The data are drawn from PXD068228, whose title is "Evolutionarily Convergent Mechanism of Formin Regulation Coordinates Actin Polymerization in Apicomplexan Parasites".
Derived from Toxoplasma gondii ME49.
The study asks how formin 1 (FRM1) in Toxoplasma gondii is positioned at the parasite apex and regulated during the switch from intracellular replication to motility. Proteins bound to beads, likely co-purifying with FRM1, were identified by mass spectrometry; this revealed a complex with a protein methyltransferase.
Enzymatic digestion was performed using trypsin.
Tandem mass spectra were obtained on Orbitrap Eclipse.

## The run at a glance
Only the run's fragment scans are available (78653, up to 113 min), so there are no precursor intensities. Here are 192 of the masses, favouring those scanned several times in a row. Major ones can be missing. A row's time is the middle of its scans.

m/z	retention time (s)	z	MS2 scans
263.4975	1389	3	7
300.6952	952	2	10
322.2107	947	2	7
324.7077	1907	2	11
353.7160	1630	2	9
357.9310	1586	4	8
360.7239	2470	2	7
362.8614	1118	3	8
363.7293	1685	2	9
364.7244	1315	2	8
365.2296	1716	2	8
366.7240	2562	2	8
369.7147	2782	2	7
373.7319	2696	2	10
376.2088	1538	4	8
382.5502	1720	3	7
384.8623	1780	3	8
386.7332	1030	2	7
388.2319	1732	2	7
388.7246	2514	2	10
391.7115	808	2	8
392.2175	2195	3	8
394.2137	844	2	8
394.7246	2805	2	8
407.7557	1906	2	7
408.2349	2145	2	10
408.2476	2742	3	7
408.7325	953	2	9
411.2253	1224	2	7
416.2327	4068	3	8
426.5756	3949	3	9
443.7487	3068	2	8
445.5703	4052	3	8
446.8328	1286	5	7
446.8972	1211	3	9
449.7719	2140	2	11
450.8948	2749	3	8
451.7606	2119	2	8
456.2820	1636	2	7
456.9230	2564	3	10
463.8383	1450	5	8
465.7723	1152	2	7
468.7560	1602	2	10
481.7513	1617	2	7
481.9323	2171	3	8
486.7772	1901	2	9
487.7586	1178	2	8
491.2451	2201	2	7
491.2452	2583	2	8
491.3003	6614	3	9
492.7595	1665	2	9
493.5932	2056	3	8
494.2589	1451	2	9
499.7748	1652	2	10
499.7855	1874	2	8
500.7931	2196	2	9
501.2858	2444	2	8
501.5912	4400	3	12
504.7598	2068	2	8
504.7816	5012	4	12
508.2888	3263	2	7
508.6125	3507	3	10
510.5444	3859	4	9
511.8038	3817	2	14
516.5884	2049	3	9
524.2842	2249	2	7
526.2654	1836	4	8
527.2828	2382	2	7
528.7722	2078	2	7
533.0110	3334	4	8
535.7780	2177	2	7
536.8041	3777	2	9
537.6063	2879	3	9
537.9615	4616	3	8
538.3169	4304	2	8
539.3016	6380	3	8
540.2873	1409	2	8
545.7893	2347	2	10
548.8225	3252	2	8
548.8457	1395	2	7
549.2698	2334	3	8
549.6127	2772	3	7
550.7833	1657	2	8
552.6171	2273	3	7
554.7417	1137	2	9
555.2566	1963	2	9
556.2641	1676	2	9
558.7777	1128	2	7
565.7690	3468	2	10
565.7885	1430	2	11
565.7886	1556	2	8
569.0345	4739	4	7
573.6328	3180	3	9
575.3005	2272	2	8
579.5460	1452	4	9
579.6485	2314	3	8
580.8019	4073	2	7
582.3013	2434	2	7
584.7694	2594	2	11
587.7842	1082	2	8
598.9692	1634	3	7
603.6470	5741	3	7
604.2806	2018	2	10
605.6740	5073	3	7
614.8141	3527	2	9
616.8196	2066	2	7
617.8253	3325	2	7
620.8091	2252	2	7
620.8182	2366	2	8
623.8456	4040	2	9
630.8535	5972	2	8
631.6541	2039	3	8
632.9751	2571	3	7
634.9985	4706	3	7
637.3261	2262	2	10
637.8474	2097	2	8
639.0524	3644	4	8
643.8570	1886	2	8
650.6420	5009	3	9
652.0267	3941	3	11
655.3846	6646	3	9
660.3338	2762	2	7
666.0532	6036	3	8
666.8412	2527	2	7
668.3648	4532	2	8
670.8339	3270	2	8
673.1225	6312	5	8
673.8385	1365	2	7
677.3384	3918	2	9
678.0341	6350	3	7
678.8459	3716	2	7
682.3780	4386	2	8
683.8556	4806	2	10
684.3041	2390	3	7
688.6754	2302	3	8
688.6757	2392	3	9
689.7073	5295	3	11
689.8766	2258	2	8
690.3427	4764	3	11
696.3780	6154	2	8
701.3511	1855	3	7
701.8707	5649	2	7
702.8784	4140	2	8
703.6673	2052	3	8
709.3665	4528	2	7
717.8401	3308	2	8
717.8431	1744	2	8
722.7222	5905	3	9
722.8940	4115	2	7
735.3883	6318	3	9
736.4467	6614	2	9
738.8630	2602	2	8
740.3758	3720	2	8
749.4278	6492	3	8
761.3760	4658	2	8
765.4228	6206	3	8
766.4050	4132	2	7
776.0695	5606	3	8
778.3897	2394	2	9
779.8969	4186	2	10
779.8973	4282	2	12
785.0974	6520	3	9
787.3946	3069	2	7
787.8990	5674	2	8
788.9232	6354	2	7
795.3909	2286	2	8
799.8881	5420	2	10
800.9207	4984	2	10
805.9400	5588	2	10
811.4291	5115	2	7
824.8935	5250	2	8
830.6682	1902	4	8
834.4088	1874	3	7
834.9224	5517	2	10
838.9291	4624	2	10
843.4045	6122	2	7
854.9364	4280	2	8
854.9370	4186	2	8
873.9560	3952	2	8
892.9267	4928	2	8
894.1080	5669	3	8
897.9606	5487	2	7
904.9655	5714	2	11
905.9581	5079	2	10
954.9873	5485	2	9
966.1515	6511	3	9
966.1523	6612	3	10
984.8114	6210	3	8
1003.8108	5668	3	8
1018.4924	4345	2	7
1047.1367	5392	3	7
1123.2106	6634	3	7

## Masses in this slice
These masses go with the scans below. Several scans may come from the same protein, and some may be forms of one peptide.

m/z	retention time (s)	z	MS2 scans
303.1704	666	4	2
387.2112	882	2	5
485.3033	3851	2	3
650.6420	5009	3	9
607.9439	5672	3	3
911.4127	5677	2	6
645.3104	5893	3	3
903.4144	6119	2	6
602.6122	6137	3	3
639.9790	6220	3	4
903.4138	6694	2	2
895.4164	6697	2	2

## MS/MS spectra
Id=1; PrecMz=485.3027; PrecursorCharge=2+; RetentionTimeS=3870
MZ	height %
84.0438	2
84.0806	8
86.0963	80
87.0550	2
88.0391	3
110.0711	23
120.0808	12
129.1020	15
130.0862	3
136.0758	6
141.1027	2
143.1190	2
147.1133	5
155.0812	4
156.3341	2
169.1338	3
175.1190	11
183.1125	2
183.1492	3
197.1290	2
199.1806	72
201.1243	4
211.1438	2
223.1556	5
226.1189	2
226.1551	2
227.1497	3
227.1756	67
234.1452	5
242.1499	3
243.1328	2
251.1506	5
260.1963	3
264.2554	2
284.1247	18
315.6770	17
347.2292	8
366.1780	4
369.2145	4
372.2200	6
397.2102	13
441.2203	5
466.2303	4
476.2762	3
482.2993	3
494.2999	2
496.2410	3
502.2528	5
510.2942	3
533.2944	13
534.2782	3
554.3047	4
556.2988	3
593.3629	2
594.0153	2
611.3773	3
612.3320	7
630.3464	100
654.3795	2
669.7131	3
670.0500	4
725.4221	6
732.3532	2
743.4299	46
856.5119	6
Peaks accounted for: 147.11 y1 +K, 234.15 y2 +S, 347.23 y3 +L, 476.28 y4 +E, 533.29 y5 +G, 630.35 y6 +P, 315.68 y6 2+, 743.43 y7 +L, 372.22 y7 2+, 856.51 y8 +L, 227.18 b2 +LL, 129.10 y1-H2O, 130.09 y1-NH3, 612.33 y6-H2O, 725.42 y7-H2O, 199.18 a2, 155.08 internal-PG, 183.11 internal-LS-H2O, 183.15 internal-LP-CO, 201.12 internal-LS, 211.14 internal-LP, 243.13 internal-EL, 284.12 internal-PGE, 397.21 internal-LPGE, 84.04 immonium E-H2O, 84.08 immonium K-NH3, 86.10 immonium L/I
Candidate sequences:
* LLLPGELSK 99%

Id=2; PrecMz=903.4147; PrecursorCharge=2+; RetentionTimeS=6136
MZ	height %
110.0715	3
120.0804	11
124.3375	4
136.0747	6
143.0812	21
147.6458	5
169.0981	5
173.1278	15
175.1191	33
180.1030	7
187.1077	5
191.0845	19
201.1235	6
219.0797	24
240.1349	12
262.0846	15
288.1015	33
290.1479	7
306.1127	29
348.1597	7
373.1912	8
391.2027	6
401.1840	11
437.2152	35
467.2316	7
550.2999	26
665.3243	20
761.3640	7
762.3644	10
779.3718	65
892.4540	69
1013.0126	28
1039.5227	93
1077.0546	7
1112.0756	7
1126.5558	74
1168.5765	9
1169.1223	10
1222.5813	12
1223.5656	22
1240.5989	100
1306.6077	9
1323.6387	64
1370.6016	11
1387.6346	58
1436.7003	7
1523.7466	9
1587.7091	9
Peaks accounted for: 175.12 y1 +R, 290.15 y2 +D, 437.22 y3 +F, 550.30 y4 +I, 665.32 y5 +D, 779.37 y6 +N, 892.45 y7 +I, 1039.52 y8 +F, 1126.56 y9 +S, 1240.60 y10 +N, 1387.63 y11 +M(ox), 219.08 b2 +SM, 306.11 b3 +S, 761.36 y6-H2O, 1222.58 y10-H2O, 1223.57 y10-NH3, 1323.64 y11-CH4SO, 1370.60 y11-NH3, 1523.75 y13-CH4SO, 288.10 b3-H2O, 401.18 b4-H2O, 191.08 a2, 173.13 internal-SI-CO, 201.12 internal-SI, 262.08 internal-M(ox)N, 348.16 internal-SIM(ox), 120.08 immonium F
Candidate sequences:
* SMSIM(ox)NSFINDIFDR 99%

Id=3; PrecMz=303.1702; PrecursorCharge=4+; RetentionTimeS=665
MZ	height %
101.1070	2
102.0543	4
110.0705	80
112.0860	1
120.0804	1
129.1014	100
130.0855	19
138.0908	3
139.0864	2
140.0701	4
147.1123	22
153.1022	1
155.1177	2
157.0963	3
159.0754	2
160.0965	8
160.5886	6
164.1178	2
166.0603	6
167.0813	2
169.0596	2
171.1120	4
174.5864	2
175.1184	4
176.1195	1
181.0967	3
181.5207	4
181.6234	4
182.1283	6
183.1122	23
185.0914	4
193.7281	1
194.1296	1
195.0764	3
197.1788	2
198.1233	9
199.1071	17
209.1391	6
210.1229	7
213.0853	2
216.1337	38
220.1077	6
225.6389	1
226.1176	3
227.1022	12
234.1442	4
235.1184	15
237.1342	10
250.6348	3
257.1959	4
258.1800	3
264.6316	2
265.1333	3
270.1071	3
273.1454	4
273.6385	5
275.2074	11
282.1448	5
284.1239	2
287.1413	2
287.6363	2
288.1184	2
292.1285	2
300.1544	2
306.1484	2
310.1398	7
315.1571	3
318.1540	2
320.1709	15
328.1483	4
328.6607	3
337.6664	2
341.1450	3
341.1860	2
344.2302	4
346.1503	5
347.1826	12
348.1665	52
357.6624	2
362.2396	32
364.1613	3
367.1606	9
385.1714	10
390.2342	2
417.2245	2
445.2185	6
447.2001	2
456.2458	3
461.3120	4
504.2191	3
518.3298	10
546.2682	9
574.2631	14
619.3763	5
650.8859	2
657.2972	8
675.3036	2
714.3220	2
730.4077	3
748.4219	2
Peaks accounted for: 147.11 y1 +K, 275.21 y2 +K, 362.24 y3 +S, 181.62 y3 2+, 461.31 y4 +V, 518.33 y5 +G, 619.38 y6 +T, 748.42 y7 +E, 129.10 y1-H2O, 130.09 y1-NH3, 257.20 y2-H2O, 258.18 y2-NH3, 344.23 y3-H2O, 730.41 y7-H2O, 210.12 b2-H2O, 347.18 b3-H2O, 348.17 b3-NH3, 174.59 b3-NH3 2+, 445.22 b4-NH3, 574.26 b5-NH3, 287.14 b5-H2O 2+, 287.64 b5-NH3 2+, 675.30 b6-NH3, 337.67 b6-H2O 2+, 270.11 internal-ETG-H2O, 288.12 internal-ETG, 310.14 internal-PET-H2O, 328.15 internal-PET, 346.15 internal-HPE-H2O, 364.16 internal-HPE, 385.17 internal-PETG, 101.11 immonium K, 102.05 immonium E, 110.07 immonium H
Candidate sequences:
* QVHPETGVSKK 99%

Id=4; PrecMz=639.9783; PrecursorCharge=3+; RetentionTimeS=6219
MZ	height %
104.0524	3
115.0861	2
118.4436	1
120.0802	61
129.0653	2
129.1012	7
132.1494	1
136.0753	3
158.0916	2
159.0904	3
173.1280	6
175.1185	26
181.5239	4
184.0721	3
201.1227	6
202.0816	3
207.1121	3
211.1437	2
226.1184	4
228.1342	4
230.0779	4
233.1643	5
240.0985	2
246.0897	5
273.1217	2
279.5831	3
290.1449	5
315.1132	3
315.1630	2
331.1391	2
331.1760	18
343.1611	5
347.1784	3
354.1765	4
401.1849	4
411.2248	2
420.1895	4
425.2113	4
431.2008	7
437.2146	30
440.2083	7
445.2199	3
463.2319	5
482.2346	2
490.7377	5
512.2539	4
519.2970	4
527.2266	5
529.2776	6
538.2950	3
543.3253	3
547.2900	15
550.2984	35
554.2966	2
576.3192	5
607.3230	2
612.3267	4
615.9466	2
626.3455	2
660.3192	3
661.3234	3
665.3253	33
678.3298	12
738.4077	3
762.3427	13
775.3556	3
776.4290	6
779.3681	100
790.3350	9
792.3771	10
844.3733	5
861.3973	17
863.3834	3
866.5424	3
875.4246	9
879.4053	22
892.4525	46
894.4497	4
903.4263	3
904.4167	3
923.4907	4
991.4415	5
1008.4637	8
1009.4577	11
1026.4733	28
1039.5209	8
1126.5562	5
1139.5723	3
Relative to scan 2, this peptide measures about 112.10 Da heavier. Recurring here: that scan's y2, y3, y4, y5, y6, y7, y8 and y9.
Peaks accounted for: 175.12 y1 +R, 290.14 y2 +D, 437.21 y3 +F, 550.30 y4 +I, 665.33 y5 +D, 779.37 y6 +N, 892.45 y7 +I, 1039.52 y8 +F, 1126.56 y9 +S, 347.18 b3 +KSM, 547.29 b5 +SI, 678.33 b6 +M, 792.38 b7 +N, 879.41 b8 +S, 440.21 b8 2+, 1026.47 b9 +F, 158.09 y1-NH3, 273.12 y2-NH3, 420.19 y3-NH3, 762.34 y6-NH3, 875.42 y7-NH3, 529.28 b5-H2O, 660.32 b6-H2O, 775.36 b7-NH3, 861.40 b8-H2O, 431.20 b8-H2O 2+, 1008.46 b9-H2O, 1009.46 b9-NH3, 519.30 a5, 173.13 internal-SI-CO, 184.07 internal-NS-H2O, 201.12 internal-SI, 202.08 internal-NS, 228.13 internal-IN, 230.08 internal-ND, 246.09 internal-MN, 343.16 internal-IND, 104.05 immonium M, 120.08 immonium F
Candidate sequences:
* KSMSIMNSFINDIFDR 99%

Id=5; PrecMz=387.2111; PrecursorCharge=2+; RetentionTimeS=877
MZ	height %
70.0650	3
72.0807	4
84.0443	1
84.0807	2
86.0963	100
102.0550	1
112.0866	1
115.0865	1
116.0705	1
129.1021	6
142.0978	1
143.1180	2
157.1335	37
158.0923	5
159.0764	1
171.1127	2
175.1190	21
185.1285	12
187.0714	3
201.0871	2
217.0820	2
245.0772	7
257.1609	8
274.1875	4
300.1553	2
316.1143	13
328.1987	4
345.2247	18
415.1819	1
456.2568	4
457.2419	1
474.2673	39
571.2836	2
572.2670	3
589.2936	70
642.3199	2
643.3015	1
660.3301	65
Peaks accounted for: 175.12 y1 +R, 274.19 y2 +V, 345.22 y3 +A, 474.27 y4 +E, 589.29 y5 +D, 660.33 y6 +A, 185.13 b2 +LA, 300.16 b3 +D, 158.09 y1-NH3, 257.16 y2-NH3, 328.20 y3-NH3, 456.26 y4-H2O, 457.24 y4-NH3, 571.28 y5-H2O, 572.27 y5-NH3, 642.32 y6-H2O, 643.30 y6-NH3, 157.13 a2, 143.12 internal-AV-CO, 159.08 internal-AD-CO, 171.11 internal-AV, 187.07 internal-AD, 201.09 internal-EA, 217.08 internal-DE-CO, 245.08 internal-DE, 316.11 internal-ADE, 415.18 internal-DEAV, 72.08 immonium V, 84.04 immonium E-H2O, 86.10 immonium L/I, 102.06 immonium E, 112.09 immonium R-NH3
Candidate sequences:
* LADEAVR 99%

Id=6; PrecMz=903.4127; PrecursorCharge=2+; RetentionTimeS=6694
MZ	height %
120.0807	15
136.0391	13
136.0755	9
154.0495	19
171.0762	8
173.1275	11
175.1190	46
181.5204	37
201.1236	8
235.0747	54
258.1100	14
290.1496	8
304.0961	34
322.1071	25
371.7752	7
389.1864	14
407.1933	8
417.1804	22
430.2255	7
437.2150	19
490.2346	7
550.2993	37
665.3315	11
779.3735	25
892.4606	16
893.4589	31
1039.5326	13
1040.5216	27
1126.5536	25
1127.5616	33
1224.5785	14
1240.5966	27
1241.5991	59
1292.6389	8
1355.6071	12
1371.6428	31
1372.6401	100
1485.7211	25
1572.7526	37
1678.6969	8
The same precursor as scan 2, but 9 min later. A modification may sit on another residue here, which would move the fragments between the two sites. Recurring here: that scan's y3, y4, y5, y6, y7, y8, y9 and y10.
Peaks accounted for: 175.12 y1 +R, 290.15 y2 +D, 437.22 y3 +F, 550.30 y4 +I, 665.33 y5 +D, 779.37 y6 +N, 892.46 y7 +I, 1039.53 y8 +F, 1126.55 y9 +S, 1240.60 y10 +N, 1371.64 y11 +M, 235.07 b2 +SM(ox), 322.11 b3 +S, 171.08 b2-CH4SO, 258.11 b3-CH4SO, 304.10 b3-H2O, 417.18 b4-H2O, 173.13 internal-SI-CO, 201.12 internal-SI, 120.08 immonium F, 1127.56 y9 13C
Candidate sequences:
* SM(ox)SIMNSFINDIFDR 99%

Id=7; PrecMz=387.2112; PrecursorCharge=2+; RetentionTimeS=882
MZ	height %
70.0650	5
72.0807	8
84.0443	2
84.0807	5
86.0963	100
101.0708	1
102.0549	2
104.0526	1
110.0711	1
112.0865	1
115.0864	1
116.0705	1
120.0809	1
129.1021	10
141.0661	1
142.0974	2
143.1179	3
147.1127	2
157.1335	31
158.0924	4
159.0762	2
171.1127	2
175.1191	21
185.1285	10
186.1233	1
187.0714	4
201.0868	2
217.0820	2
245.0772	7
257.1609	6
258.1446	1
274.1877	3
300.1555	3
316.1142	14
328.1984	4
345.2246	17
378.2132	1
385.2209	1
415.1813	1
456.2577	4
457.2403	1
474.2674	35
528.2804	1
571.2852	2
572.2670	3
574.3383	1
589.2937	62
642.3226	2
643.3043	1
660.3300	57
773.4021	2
The same precursor as scan 5 and at about the same time. The peaks in common include that scan's b2, b3, y1, y2, y3, y4, y5 and y6.
Peaks accounted for: 175.12 y1 +R, 274.19 y2 +V, 345.22 y3 +A, 474.27 y4 +E, 589.29 y5 +D, 660.33 y6 +A, 185.13 b2 +LA, 300.16 b3 +D, 158.09 y1-NH3, 257.16 y2-NH3, 328.20 y3-NH3, 456.26 y4-H2O, 457.24 y4-NH3, 571.29 y5-H2O, 572.27 y5-NH3, 642.32 y6-H2O, 643.30 y6-NH3, 157.13 a2, 143.12 internal-AV-CO, 159.08 internal-AD-CO, 171.11 internal-AV, 187.07 internal-AD, 201.09 internal-EA, 217.08 internal-DE-CO, 245.08 internal-DE, 316.11 internal-ADE, 415.18 internal-DEAV, 72.08 immonium V, 84.04 immonium E-H2O, 86.10 immonium L/I, 102.05 immonium E, 112.09 immonium R-NH3
Candidate sequences:
* LADEAVR 99%

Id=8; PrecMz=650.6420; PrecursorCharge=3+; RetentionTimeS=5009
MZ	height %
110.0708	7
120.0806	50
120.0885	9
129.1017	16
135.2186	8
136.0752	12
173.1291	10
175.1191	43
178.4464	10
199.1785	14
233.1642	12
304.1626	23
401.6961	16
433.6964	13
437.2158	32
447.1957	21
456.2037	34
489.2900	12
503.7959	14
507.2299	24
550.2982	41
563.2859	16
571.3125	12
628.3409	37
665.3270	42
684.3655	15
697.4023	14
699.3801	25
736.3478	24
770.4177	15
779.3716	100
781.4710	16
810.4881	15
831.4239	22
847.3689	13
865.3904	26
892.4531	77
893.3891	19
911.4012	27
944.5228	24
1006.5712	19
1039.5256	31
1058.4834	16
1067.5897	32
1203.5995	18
Against scan 4, the neutral mass is about 31.99 Da heavier. Shared peaks include scan 4's y1, y3, y4, y5, y6, y7 and y8. Shifted by that mass, divided by the ion's charge: scan 4's b8 to 911.40, b8 2+ to 456.20, b9 to 1058.48.
Peaks accounted for: 175.12 y1 +R, 437.22 y3 +FD, 550.30 y4 +I, 665.33 y5 +D, 779.37 y6 +N, 892.45 y7 +I, 1039.53 y8 +F, 563.29 b5, 911.40 b8 +M(ox)NS, 456.20 b8 2+, 1058.48 b9 +F, 893.39 b8-H2O, 447.20 b8-H2O 2+, 120.08 immonium F
Candidate sequences:
* KSM(ox)SIM(ox)NSFINDIFDR 99%

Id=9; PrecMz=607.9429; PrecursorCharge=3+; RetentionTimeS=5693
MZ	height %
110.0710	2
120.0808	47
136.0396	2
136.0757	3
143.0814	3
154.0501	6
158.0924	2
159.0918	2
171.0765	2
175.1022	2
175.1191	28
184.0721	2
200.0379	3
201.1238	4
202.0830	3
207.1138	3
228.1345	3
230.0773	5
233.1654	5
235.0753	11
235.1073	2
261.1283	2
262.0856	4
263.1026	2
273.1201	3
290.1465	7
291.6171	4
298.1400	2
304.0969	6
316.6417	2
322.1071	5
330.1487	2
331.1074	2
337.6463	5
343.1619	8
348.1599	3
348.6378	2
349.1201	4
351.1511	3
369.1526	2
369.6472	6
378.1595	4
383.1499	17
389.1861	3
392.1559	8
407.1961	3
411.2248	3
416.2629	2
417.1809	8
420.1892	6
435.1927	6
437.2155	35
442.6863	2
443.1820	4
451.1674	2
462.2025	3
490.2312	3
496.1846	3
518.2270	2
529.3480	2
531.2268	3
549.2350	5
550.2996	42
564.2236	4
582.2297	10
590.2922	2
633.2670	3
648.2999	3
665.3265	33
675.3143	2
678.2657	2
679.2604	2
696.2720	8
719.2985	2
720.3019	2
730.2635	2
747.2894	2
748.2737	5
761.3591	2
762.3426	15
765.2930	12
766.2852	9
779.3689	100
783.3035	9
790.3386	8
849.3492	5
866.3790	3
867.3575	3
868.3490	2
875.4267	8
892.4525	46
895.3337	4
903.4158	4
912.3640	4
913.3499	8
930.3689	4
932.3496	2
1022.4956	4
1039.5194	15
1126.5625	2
Compared with scan 2, this peptide measures about 15.99 Da heavier. The peaks in common include scan 2's y2, y3, y4, y5, y6, y7, y8 and y9. Shifted by that mass: that scan's b2 to 235.08, b3 to 322.11.
Peaks accounted for: 175.12 y1 +R, 290.15 y2 +D, 437.22 y3 +F, 550.30 y4 +I, 665.33 y5 +D, 779.37 y6 +N, 892.45 y7 +I, 1039.52 y8 +F, 1126.56 y9 +S, 235.08 b2 +SM(ox), 322.11 b3 +S, 435.19 b4 +I, 582.23 b5 +M(ox), 696.27 b6 +N, 783.30 b7 +S, 930.37 b8 +F, 158.09 y1-NH3, 273.12 y2-NH3, 420.19 y3-NH3, 648.30 y5-NH3, 761.36 y6-H2O, 762.34 y6-NH3, 875.43 y7-NH3, 1022.50 y8-NH3, 171.08 b2-CH4SO, 304.10 b3-H2O, 417.18 b4-H2O, 518.23 b5-CH4SO, 678.27 b6-H2O, 765.29 b7-H2O, 866.38 b8-CH4SO, 912.36 b8-H2O, 913.35 b8-NH3, 407.20 a4, 184.07 internal-NS-H2O, 201.12 internal-SI, 202.08 internal-NS, 207.11 internal-SF-CO, 228.13 internal-IN, 230.08 internal-ND, 235.11 internal-SF, 261.13 internal-IM(ox), 262.09 internal-M(ox)N, 263.10 internal-FD, 330.15 internal-M(ox)SI-H2O, 331.11 internal-M(ox)NS-H2O, 343.16 internal-IND, 348.16 internal-M(ox)SI, 349.12 internal-M(ox)NS, 462.20 internal-SIM(ox)N, 490.23 internal-FIND, 496.18 internal-M(ox)NSF, 120.08 immonium F
Candidate sequences:
* SM(ox)SIM(ox)NSFINDIFDR 99%

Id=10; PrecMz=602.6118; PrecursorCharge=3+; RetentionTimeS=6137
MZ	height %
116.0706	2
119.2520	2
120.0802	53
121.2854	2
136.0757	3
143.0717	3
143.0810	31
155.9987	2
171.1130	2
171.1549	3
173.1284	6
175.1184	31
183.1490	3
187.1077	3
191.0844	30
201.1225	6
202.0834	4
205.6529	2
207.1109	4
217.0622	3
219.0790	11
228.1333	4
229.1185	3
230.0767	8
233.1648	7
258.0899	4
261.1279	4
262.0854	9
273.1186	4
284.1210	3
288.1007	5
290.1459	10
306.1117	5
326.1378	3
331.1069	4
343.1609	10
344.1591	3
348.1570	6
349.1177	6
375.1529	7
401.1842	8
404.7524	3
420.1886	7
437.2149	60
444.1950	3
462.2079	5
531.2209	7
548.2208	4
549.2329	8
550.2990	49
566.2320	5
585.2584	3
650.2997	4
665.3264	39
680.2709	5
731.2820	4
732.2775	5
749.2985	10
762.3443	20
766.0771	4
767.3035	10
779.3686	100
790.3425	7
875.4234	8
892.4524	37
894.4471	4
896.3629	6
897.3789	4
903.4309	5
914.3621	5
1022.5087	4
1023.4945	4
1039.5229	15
Same neutral mass as scan 2, at another charge and at about the same time. Recurring here: that scan's y1, y2, y3, y4, y5, y6, y7 and y8.
Peaks accounted for: 175.12 y1 +R, 290.15 y2 +D, 437.21 y3 +F, 550.30 y4 +I, 665.33 y5 +D, 779.37 y6 +N, 892.45 y7 +I, 1039.52 y8 +F, 219.08 b2 +SM, 306.11 b3 +S, 566.23 b5 +IM(ox), 680.27 b6 +N, 767.30 b7 +S, 273.12 y2-NH3, 420.19 y3-NH3, 762.34 y6-NH3, 875.42 y7-NH3, 288.10 b3-H2O, 401.18 b4-H2O, 548.22 b5-H2O, 749.30 b7-H2O, 896.36 b8-H2O, 191.08 a2, 173.13 internal-SI-CO, 201.12 internal-SI, 202.08 internal-NS, 228.13 internal-IN, 229.12 internal-DI, 230.08 internal-ND, 261.13 internal-IM(ox), 262.09 internal-M(ox)N, 331.11 internal-M(ox)NS-H2O, 343.16 internal-IND, 348.16 internal-SIM(ox), 349.12 internal-M(ox)NS, 120.08 immonium F
Candidate sequences:
* SMSIM(ox)NSFINDIFDR 99%

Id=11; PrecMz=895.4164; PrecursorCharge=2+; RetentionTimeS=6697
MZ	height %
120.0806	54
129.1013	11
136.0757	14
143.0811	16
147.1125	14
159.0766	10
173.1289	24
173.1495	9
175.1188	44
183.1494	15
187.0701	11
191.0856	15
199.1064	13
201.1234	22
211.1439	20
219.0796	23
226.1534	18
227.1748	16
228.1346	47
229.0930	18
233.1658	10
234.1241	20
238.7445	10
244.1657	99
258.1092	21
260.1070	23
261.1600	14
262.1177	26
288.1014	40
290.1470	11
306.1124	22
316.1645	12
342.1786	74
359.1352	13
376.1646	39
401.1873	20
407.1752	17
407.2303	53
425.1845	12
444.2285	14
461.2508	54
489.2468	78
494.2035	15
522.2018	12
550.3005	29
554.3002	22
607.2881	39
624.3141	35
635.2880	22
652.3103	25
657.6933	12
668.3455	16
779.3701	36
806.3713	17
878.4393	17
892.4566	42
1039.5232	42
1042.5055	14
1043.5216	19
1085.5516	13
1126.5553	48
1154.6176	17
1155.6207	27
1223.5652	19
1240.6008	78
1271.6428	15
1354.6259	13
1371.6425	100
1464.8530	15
Compared with scan 6, the neutral mass is about 15.99 Da lighter. The peaks in common include that scan's y2, y4, y6, y7, y8, y9, y10 and y11. Moved by the same mass: that scan's b2 to 219.08, b3 to 306.11.
Peaks accounted for: 175.12 y1 +R, 290.15 y2 +D, 550.30 y4 +IF, 779.37 y6 +ND, 892.46 y7 +I, 1039.52 y8 +F, 1126.56 y9 +S, 1240.60 y10 +N, 1371.64 y11 +M, 219.08 b2 +SM, 306.11 b3 +S, 1223.57 y10-NH3, 1354.63 y11-NH3, 288.10 b3-H2O, 401.19 b4-H2O, 191.09 a2, 120.08 immonium F
Candidate sequences:
* SMSIMNSFINDIFDR 99%

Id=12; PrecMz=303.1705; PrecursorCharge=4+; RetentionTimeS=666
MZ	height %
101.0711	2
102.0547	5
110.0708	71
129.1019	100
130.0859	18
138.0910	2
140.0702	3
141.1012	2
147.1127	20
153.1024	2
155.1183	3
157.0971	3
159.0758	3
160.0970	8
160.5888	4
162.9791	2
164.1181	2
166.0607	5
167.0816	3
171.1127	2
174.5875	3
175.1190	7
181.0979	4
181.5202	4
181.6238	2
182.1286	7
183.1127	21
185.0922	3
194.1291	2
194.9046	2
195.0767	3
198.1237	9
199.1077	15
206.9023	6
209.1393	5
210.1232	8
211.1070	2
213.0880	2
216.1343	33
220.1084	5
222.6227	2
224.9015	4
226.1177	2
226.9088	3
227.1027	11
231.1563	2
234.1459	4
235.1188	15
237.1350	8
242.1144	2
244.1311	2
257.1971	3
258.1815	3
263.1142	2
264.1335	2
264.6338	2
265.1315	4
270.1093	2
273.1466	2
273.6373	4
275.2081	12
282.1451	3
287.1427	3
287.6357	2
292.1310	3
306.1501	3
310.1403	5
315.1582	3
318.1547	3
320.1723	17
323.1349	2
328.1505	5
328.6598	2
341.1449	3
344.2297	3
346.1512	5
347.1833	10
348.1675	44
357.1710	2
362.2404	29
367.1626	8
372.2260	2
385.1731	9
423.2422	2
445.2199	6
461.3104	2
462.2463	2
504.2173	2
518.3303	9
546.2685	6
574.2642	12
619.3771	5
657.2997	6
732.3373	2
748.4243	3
The same precursor as scan 3 and at about the same time. Recurring here: scan 3's y1, y2, y3, y3 2+, y4, y5, y6 and y7.
Peaks accounted for: 147.11 y1 +K, 275.21 y2 +K, 362.24 y3 +S, 181.62 y3 2+, 461.31 y4 +V, 231.16 y4 2+, 518.33 y5 +G, 619.38 y6 +T, 748.42 y7 +E, 423.24 y8 2+ +P, 462.25 b4, 129.10 y1-H2O, 130.09 y1-NH3, 257.20 y2-H2O, 258.18 y2-NH3, 344.23 y3-H2O, 210.12 b2-H2O, 211.11 b2-NH3, 347.18 b3-H2O, 348.17 b3-NH3, 174.59 b3-NH3 2+, 445.22 b4-NH3, 222.62 b4-H2O 2+, 574.26 b5-NH3, 287.14 b5-H2O 2+, 287.64 b5-NH3 2+, 732.34 b7-NH3, 101.07 a1, 226.12 internal-GVS-H2O, 244.13 internal-GVS, 310.14 internal-PET-H2O, 328.15 internal-PET, 372.23 internal-GVSK, 385.17 internal-PETG, 102.05 immonium E, 110.07 immonium H
Candidate sequences:
* QVHPETGVSKK 99%

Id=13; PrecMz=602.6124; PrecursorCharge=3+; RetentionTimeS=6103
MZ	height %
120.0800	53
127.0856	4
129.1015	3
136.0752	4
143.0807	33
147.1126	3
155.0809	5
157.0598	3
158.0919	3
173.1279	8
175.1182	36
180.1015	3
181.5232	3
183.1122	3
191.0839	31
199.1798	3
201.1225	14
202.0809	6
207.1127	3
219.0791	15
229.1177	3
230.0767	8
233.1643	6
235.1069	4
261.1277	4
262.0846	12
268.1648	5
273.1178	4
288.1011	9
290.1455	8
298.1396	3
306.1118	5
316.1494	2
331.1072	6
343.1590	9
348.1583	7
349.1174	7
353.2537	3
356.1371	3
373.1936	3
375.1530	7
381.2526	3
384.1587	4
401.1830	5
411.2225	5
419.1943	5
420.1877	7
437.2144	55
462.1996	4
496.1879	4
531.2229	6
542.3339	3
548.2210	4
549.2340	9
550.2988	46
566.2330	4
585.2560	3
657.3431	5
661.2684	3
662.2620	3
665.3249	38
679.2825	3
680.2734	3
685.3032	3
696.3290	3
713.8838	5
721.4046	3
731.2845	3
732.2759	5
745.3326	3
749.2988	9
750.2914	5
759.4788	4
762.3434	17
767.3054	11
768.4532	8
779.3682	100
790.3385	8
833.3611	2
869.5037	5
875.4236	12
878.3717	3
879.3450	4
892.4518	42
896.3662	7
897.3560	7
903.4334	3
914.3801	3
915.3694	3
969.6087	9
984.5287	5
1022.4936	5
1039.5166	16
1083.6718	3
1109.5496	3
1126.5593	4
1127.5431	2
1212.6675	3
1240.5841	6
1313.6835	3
The same neutral mass as scan 2, in a different charge state. The peaks in common include scan 2's y3, y4, y5, y6, y7, y8, y9 and y10.
Peaks accounted for: 175.12 y1 +R, 290.15 y2 +D, 437.21 y3 +F, 550.30 y4 +I, 665.32 y5 +D, 779.37 y6 +N, 892.45 y7 +I, 1039.52 y8 +F, 1126.56 y9 +S, 1240.58 y10 +N, 219.08 b2 +SM, 306.11 b3 +S, 419.19 b4 +I, 566.23 b5 +M(ox), 680.27 b6 +N, 767.31 b7 +S, 914.38 b8 +F, 158.09 y1-NH3, 273.12 y2-NH3, 420.19 y3-NH3, 762.34 y6-NH3, 875.42 y7-NH3, 1022.49 y8-NH3, 288.10 b3-H2O, 401.18 b4-H2O, 548.22 b5-H2O, 662.26 b6-H2O, 749.30 b7-H2O, 896.37 b8-H2O, 897.36 b8-NH3, 191.08 a2, 173.13 internal-SI-CO, 183.11 internal-SI-H2O, 201.12 internal-SI, 202.08 internal-NS, 207.11 internal-SF-CO, 229.12 internal-DI, 230.08 internal-ND, 235.11 internal-SF, 261.13 internal-IM(ox), 262.08 internal-M(ox)N, 331.11 internal-M(ox)NS-H2O, 343.16 internal-IND, 348.16 internal-SIM(ox), 349.12 internal-M(ox)NS, 462.20 internal-SIM(ox)N, 496.19 internal-M(ox)NSF, 120.08 immonium F
Candidate sequences:
* SMSIM(ox)NSFINDIFDR 99%
Likely interfering peptide: GPLLLSELDTPFHLVR, charge 3, m/z 603.01; its peaks: 155.08 b2, 268.16 b3, 381.25 b4, 768.45 y6, 869.50 y7, 984.53 y8, 1313.68 y11

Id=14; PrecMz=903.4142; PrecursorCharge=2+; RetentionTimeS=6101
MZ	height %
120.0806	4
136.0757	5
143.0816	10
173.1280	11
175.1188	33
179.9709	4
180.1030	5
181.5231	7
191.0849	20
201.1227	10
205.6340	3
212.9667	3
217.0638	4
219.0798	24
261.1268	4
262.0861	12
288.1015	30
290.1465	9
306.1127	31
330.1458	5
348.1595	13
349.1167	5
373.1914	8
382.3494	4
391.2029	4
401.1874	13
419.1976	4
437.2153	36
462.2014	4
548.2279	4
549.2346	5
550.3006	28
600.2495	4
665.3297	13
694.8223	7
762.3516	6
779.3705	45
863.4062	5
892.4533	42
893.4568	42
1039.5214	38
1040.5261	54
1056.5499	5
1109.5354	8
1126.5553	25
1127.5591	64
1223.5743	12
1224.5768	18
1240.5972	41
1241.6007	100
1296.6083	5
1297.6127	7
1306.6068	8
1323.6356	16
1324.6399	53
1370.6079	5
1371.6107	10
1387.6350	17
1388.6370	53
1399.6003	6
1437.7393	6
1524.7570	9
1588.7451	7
Same neutral mass as scan 10, in a different charge state. The peaks in common include that scan's y1, y2, y3, y4, y5, y6, y7 and y8.
Peaks accounted for: 175.12 y1 +R, 290.15 y2 +D, 437.22 y3 +F, 550.30 y4 +I, 665.33 y5 +D, 779.37 y6 +N, 892.45 y7 +I, 1039.52 y8 +F, 1126.56 y9 +S, 1240.60 y10 +N, 1387.64 y11 +M(ox), 219.08 b2 +SM, 306.11 b3 +S, 419.20 b4 +I, 1109.54 y9-NH3, 1223.57 y10-NH3, 1323.64 y11-CH4SO, 1370.61 y11-NH3, 288.10 b3-H2O, 401.19 b4-H2O, 191.08 a2, 391.20 a4, 173.13 internal-SI-CO, 201.12 internal-SI, 261.13 internal-IM(ox), 262.09 internal-M(ox)N, 348.16 internal-SIM(ox), 349.12 internal-M(ox)NS, 462.20 internal-SIM(ox)N, 120.08 immonium F, 893.46 y7 13C, 1224.58 y10-NH3 13C
Candidate sequences:
* SMSIM(ox)NSFINDIFDR 99%

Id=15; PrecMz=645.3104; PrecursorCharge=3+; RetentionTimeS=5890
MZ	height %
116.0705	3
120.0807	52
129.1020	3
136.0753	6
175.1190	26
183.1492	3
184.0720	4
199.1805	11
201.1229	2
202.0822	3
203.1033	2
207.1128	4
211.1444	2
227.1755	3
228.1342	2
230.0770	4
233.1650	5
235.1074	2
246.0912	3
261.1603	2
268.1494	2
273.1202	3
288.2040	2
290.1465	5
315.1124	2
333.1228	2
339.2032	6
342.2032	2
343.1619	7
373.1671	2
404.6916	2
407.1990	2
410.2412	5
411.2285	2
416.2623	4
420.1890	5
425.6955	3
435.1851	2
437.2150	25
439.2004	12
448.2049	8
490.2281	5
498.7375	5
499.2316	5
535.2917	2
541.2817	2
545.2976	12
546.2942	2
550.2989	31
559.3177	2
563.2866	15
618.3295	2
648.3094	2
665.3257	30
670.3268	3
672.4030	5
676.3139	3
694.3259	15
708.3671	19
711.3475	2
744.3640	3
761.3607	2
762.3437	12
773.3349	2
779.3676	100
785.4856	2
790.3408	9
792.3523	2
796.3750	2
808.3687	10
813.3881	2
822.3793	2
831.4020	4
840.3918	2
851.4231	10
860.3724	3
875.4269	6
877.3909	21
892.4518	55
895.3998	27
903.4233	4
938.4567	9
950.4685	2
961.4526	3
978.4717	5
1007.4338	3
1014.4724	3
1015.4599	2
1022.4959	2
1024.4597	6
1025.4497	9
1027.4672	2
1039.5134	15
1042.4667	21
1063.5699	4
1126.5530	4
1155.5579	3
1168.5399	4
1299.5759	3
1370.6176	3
Relative to scan 8, the neutral mass is about 15.99 Da lighter. The peaks in common include that scan's b5, y1, y3, y4, y5, y6, y7 and y8. Moved by the same mass, divided by the ion's charge: that scan's b8 to 895.40, b8 2+ to 448.20, b9 to 1042.47.
Peaks accounted for: 175.12 y1 +R, 290.15 y2 +D, 437.22 y3 +F, 550.30 y4 +I, 665.33 y5 +D, 779.37 y6 +N, 892.45 y7 +I, 1039.51 y8 +F, 1126.55 y9 +S, 563.29 b5, 694.33 b6 +M, 808.37 b7 +N, 404.69 b7 2+, 895.40 b8 +S, 448.20 b8 2+, 1042.47 b9 +F, 1155.56 b10 +I, 273.12 y2-NH3, 420.19 y3-NH3, 761.36 y6-H2O, 762.34 y6-NH3, 875.43 y7-NH3, 1022.50 y8-NH3, 676.31 b6-H2O, 831.40 b8-CH4SO, 877.39 b8-H2O, 439.20 b8-H2O 2+, 978.47 b9-CH4SO, 1024.46 b9-H2O, 1025.45 b9-NH3, 535.29 a5, 1014.47 a9, 184.07 internal-NS-H2O, 201.12 internal-SI, 202.08 internal-NS, 207.11 internal-SF-CO, 228.13 internal-IN, 230.08 internal-ND, 233.17 internal-FI-CO, 235.11 internal-SF, 246.09 internal-MN, 261.16 internal-FI, 315.11 internal-MNS-H2O, 333.12 internal-MNS, 343.16 internal-IND, 490.23 internal-FIND, 120.08 immonium F
Candidate sequences:
* KSM(ox)SIMNSFINDIFDR 98%

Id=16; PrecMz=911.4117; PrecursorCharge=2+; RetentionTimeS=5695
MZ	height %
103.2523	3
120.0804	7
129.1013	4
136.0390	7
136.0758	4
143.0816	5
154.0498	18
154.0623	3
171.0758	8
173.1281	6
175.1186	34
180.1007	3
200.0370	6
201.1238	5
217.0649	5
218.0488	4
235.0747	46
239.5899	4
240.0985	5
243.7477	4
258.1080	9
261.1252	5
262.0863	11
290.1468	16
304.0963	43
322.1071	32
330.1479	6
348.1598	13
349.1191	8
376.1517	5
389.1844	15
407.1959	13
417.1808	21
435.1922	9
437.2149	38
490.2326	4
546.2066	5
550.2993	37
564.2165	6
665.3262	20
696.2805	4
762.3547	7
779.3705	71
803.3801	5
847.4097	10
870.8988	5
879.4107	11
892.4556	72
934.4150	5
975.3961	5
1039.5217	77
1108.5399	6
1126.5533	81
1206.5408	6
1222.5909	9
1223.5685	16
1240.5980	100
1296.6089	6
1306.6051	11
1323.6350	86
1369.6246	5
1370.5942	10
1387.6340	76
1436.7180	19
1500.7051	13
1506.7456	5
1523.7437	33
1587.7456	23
The same neutral mass as scan 9, at another charge and at about the same time. Recurring here: that scan's y2, y3, y4, y5, y6, y7, y8 and y9.
Peaks accounted for: 175.12 y1 +R, 290.15 y2 +D, 437.21 y3 +F, 550.30 y4 +I, 665.33 y5 +D, 779.37 y6 +N, 892.46 y7 +I, 1039.52 y8 +F, 1126.55 y9 +S, 1240.60 y10 +N, 1387.63 y11 +M(ox), 1500.71 y12 +I, 1587.75 y13 +S, 235.07 b2 +SM(ox), 322.11 b3 +S, 435.19 b4 +I, 1108.54 y9-H2O, 1222.59 y10-H2O, 1223.57 y10-NH3, 1323.64 y11-CH4SO, 1369.62 y11-H2O, 1370.59 y11-NH3, 1436.72 y12-CH4SO, 1523.74 y13-CH4SO, 171.08 b2-CH4SO, 217.06 b2-H2O, 258.11 b3-CH4SO, 304.10 b3-H2O, 417.18 b4-H2O, 564.22 b5-H2O, 407.20 a4, 879.41 parent-CH4SO 2+, 173.13 internal-SI-CO, 201.12 internal-SI, 261.13 internal-IM(ox), 262.09 internal-M(ox)N, 330.15 internal-M(ox)SI-H2O, 348.16 internal-M(ox)SI, 349.12 internal-M(ox)NS, 490.23 internal-FIND, 120.08 immonium F
Candidate sequences:
* SM(ox)SIM(ox)NSFINDIFDR 99%

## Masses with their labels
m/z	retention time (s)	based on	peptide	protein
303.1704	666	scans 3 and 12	QVHPETGVSKK	Histone H2B (A0A125YMF5)
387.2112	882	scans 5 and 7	LADEAVR	Histone H2B (A0A125YMF5)
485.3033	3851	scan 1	LLLPGELSK	Histone H2B (A0A125YMF5)
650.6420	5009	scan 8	KSM(ox)SIM(ox)NSFINDIFDR	Histone H2B (A0A125YMF5)
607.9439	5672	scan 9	SM(ox)SIM(ox)NSFINDIFDR	Histone H2B (A0A125YMF5)
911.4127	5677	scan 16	SM(ox)SIM(ox)NSFINDIFDR	Histone H2B (A0A125YMF5)
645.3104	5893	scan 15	KSM(ox)SIMNSFINDIFDR	Histone H2B (A0A125YMF5)
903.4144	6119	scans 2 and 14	SMSIM(ox)NSFINDIFDR	Histone H2B (A0A125YMF5)
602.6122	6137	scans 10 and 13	SMSIM(ox)NSFINDIFDR	Histone H2B (A0A125YMF5)
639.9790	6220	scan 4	KSMSIMNSFINDIFDR	Histone H2B (A0A125YMF5)
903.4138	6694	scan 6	SM(ox)SIMNSFINDIFDR	Histone H2B (A0A125YMF5)
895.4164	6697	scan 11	SMSIMNSFINDIFDR	Histone H2B (A0A125YMF5)

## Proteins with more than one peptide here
- Scans 1, 2, 3, 4, 5, 6, 7, 8, 9, 10, 11, 12, 13, 14, 15 and 16: 5 peptides of Histone H2B (TGME49_209910, A0A125YMF5). These scans cover residues 44-76 and 97-105 of its 123 residues.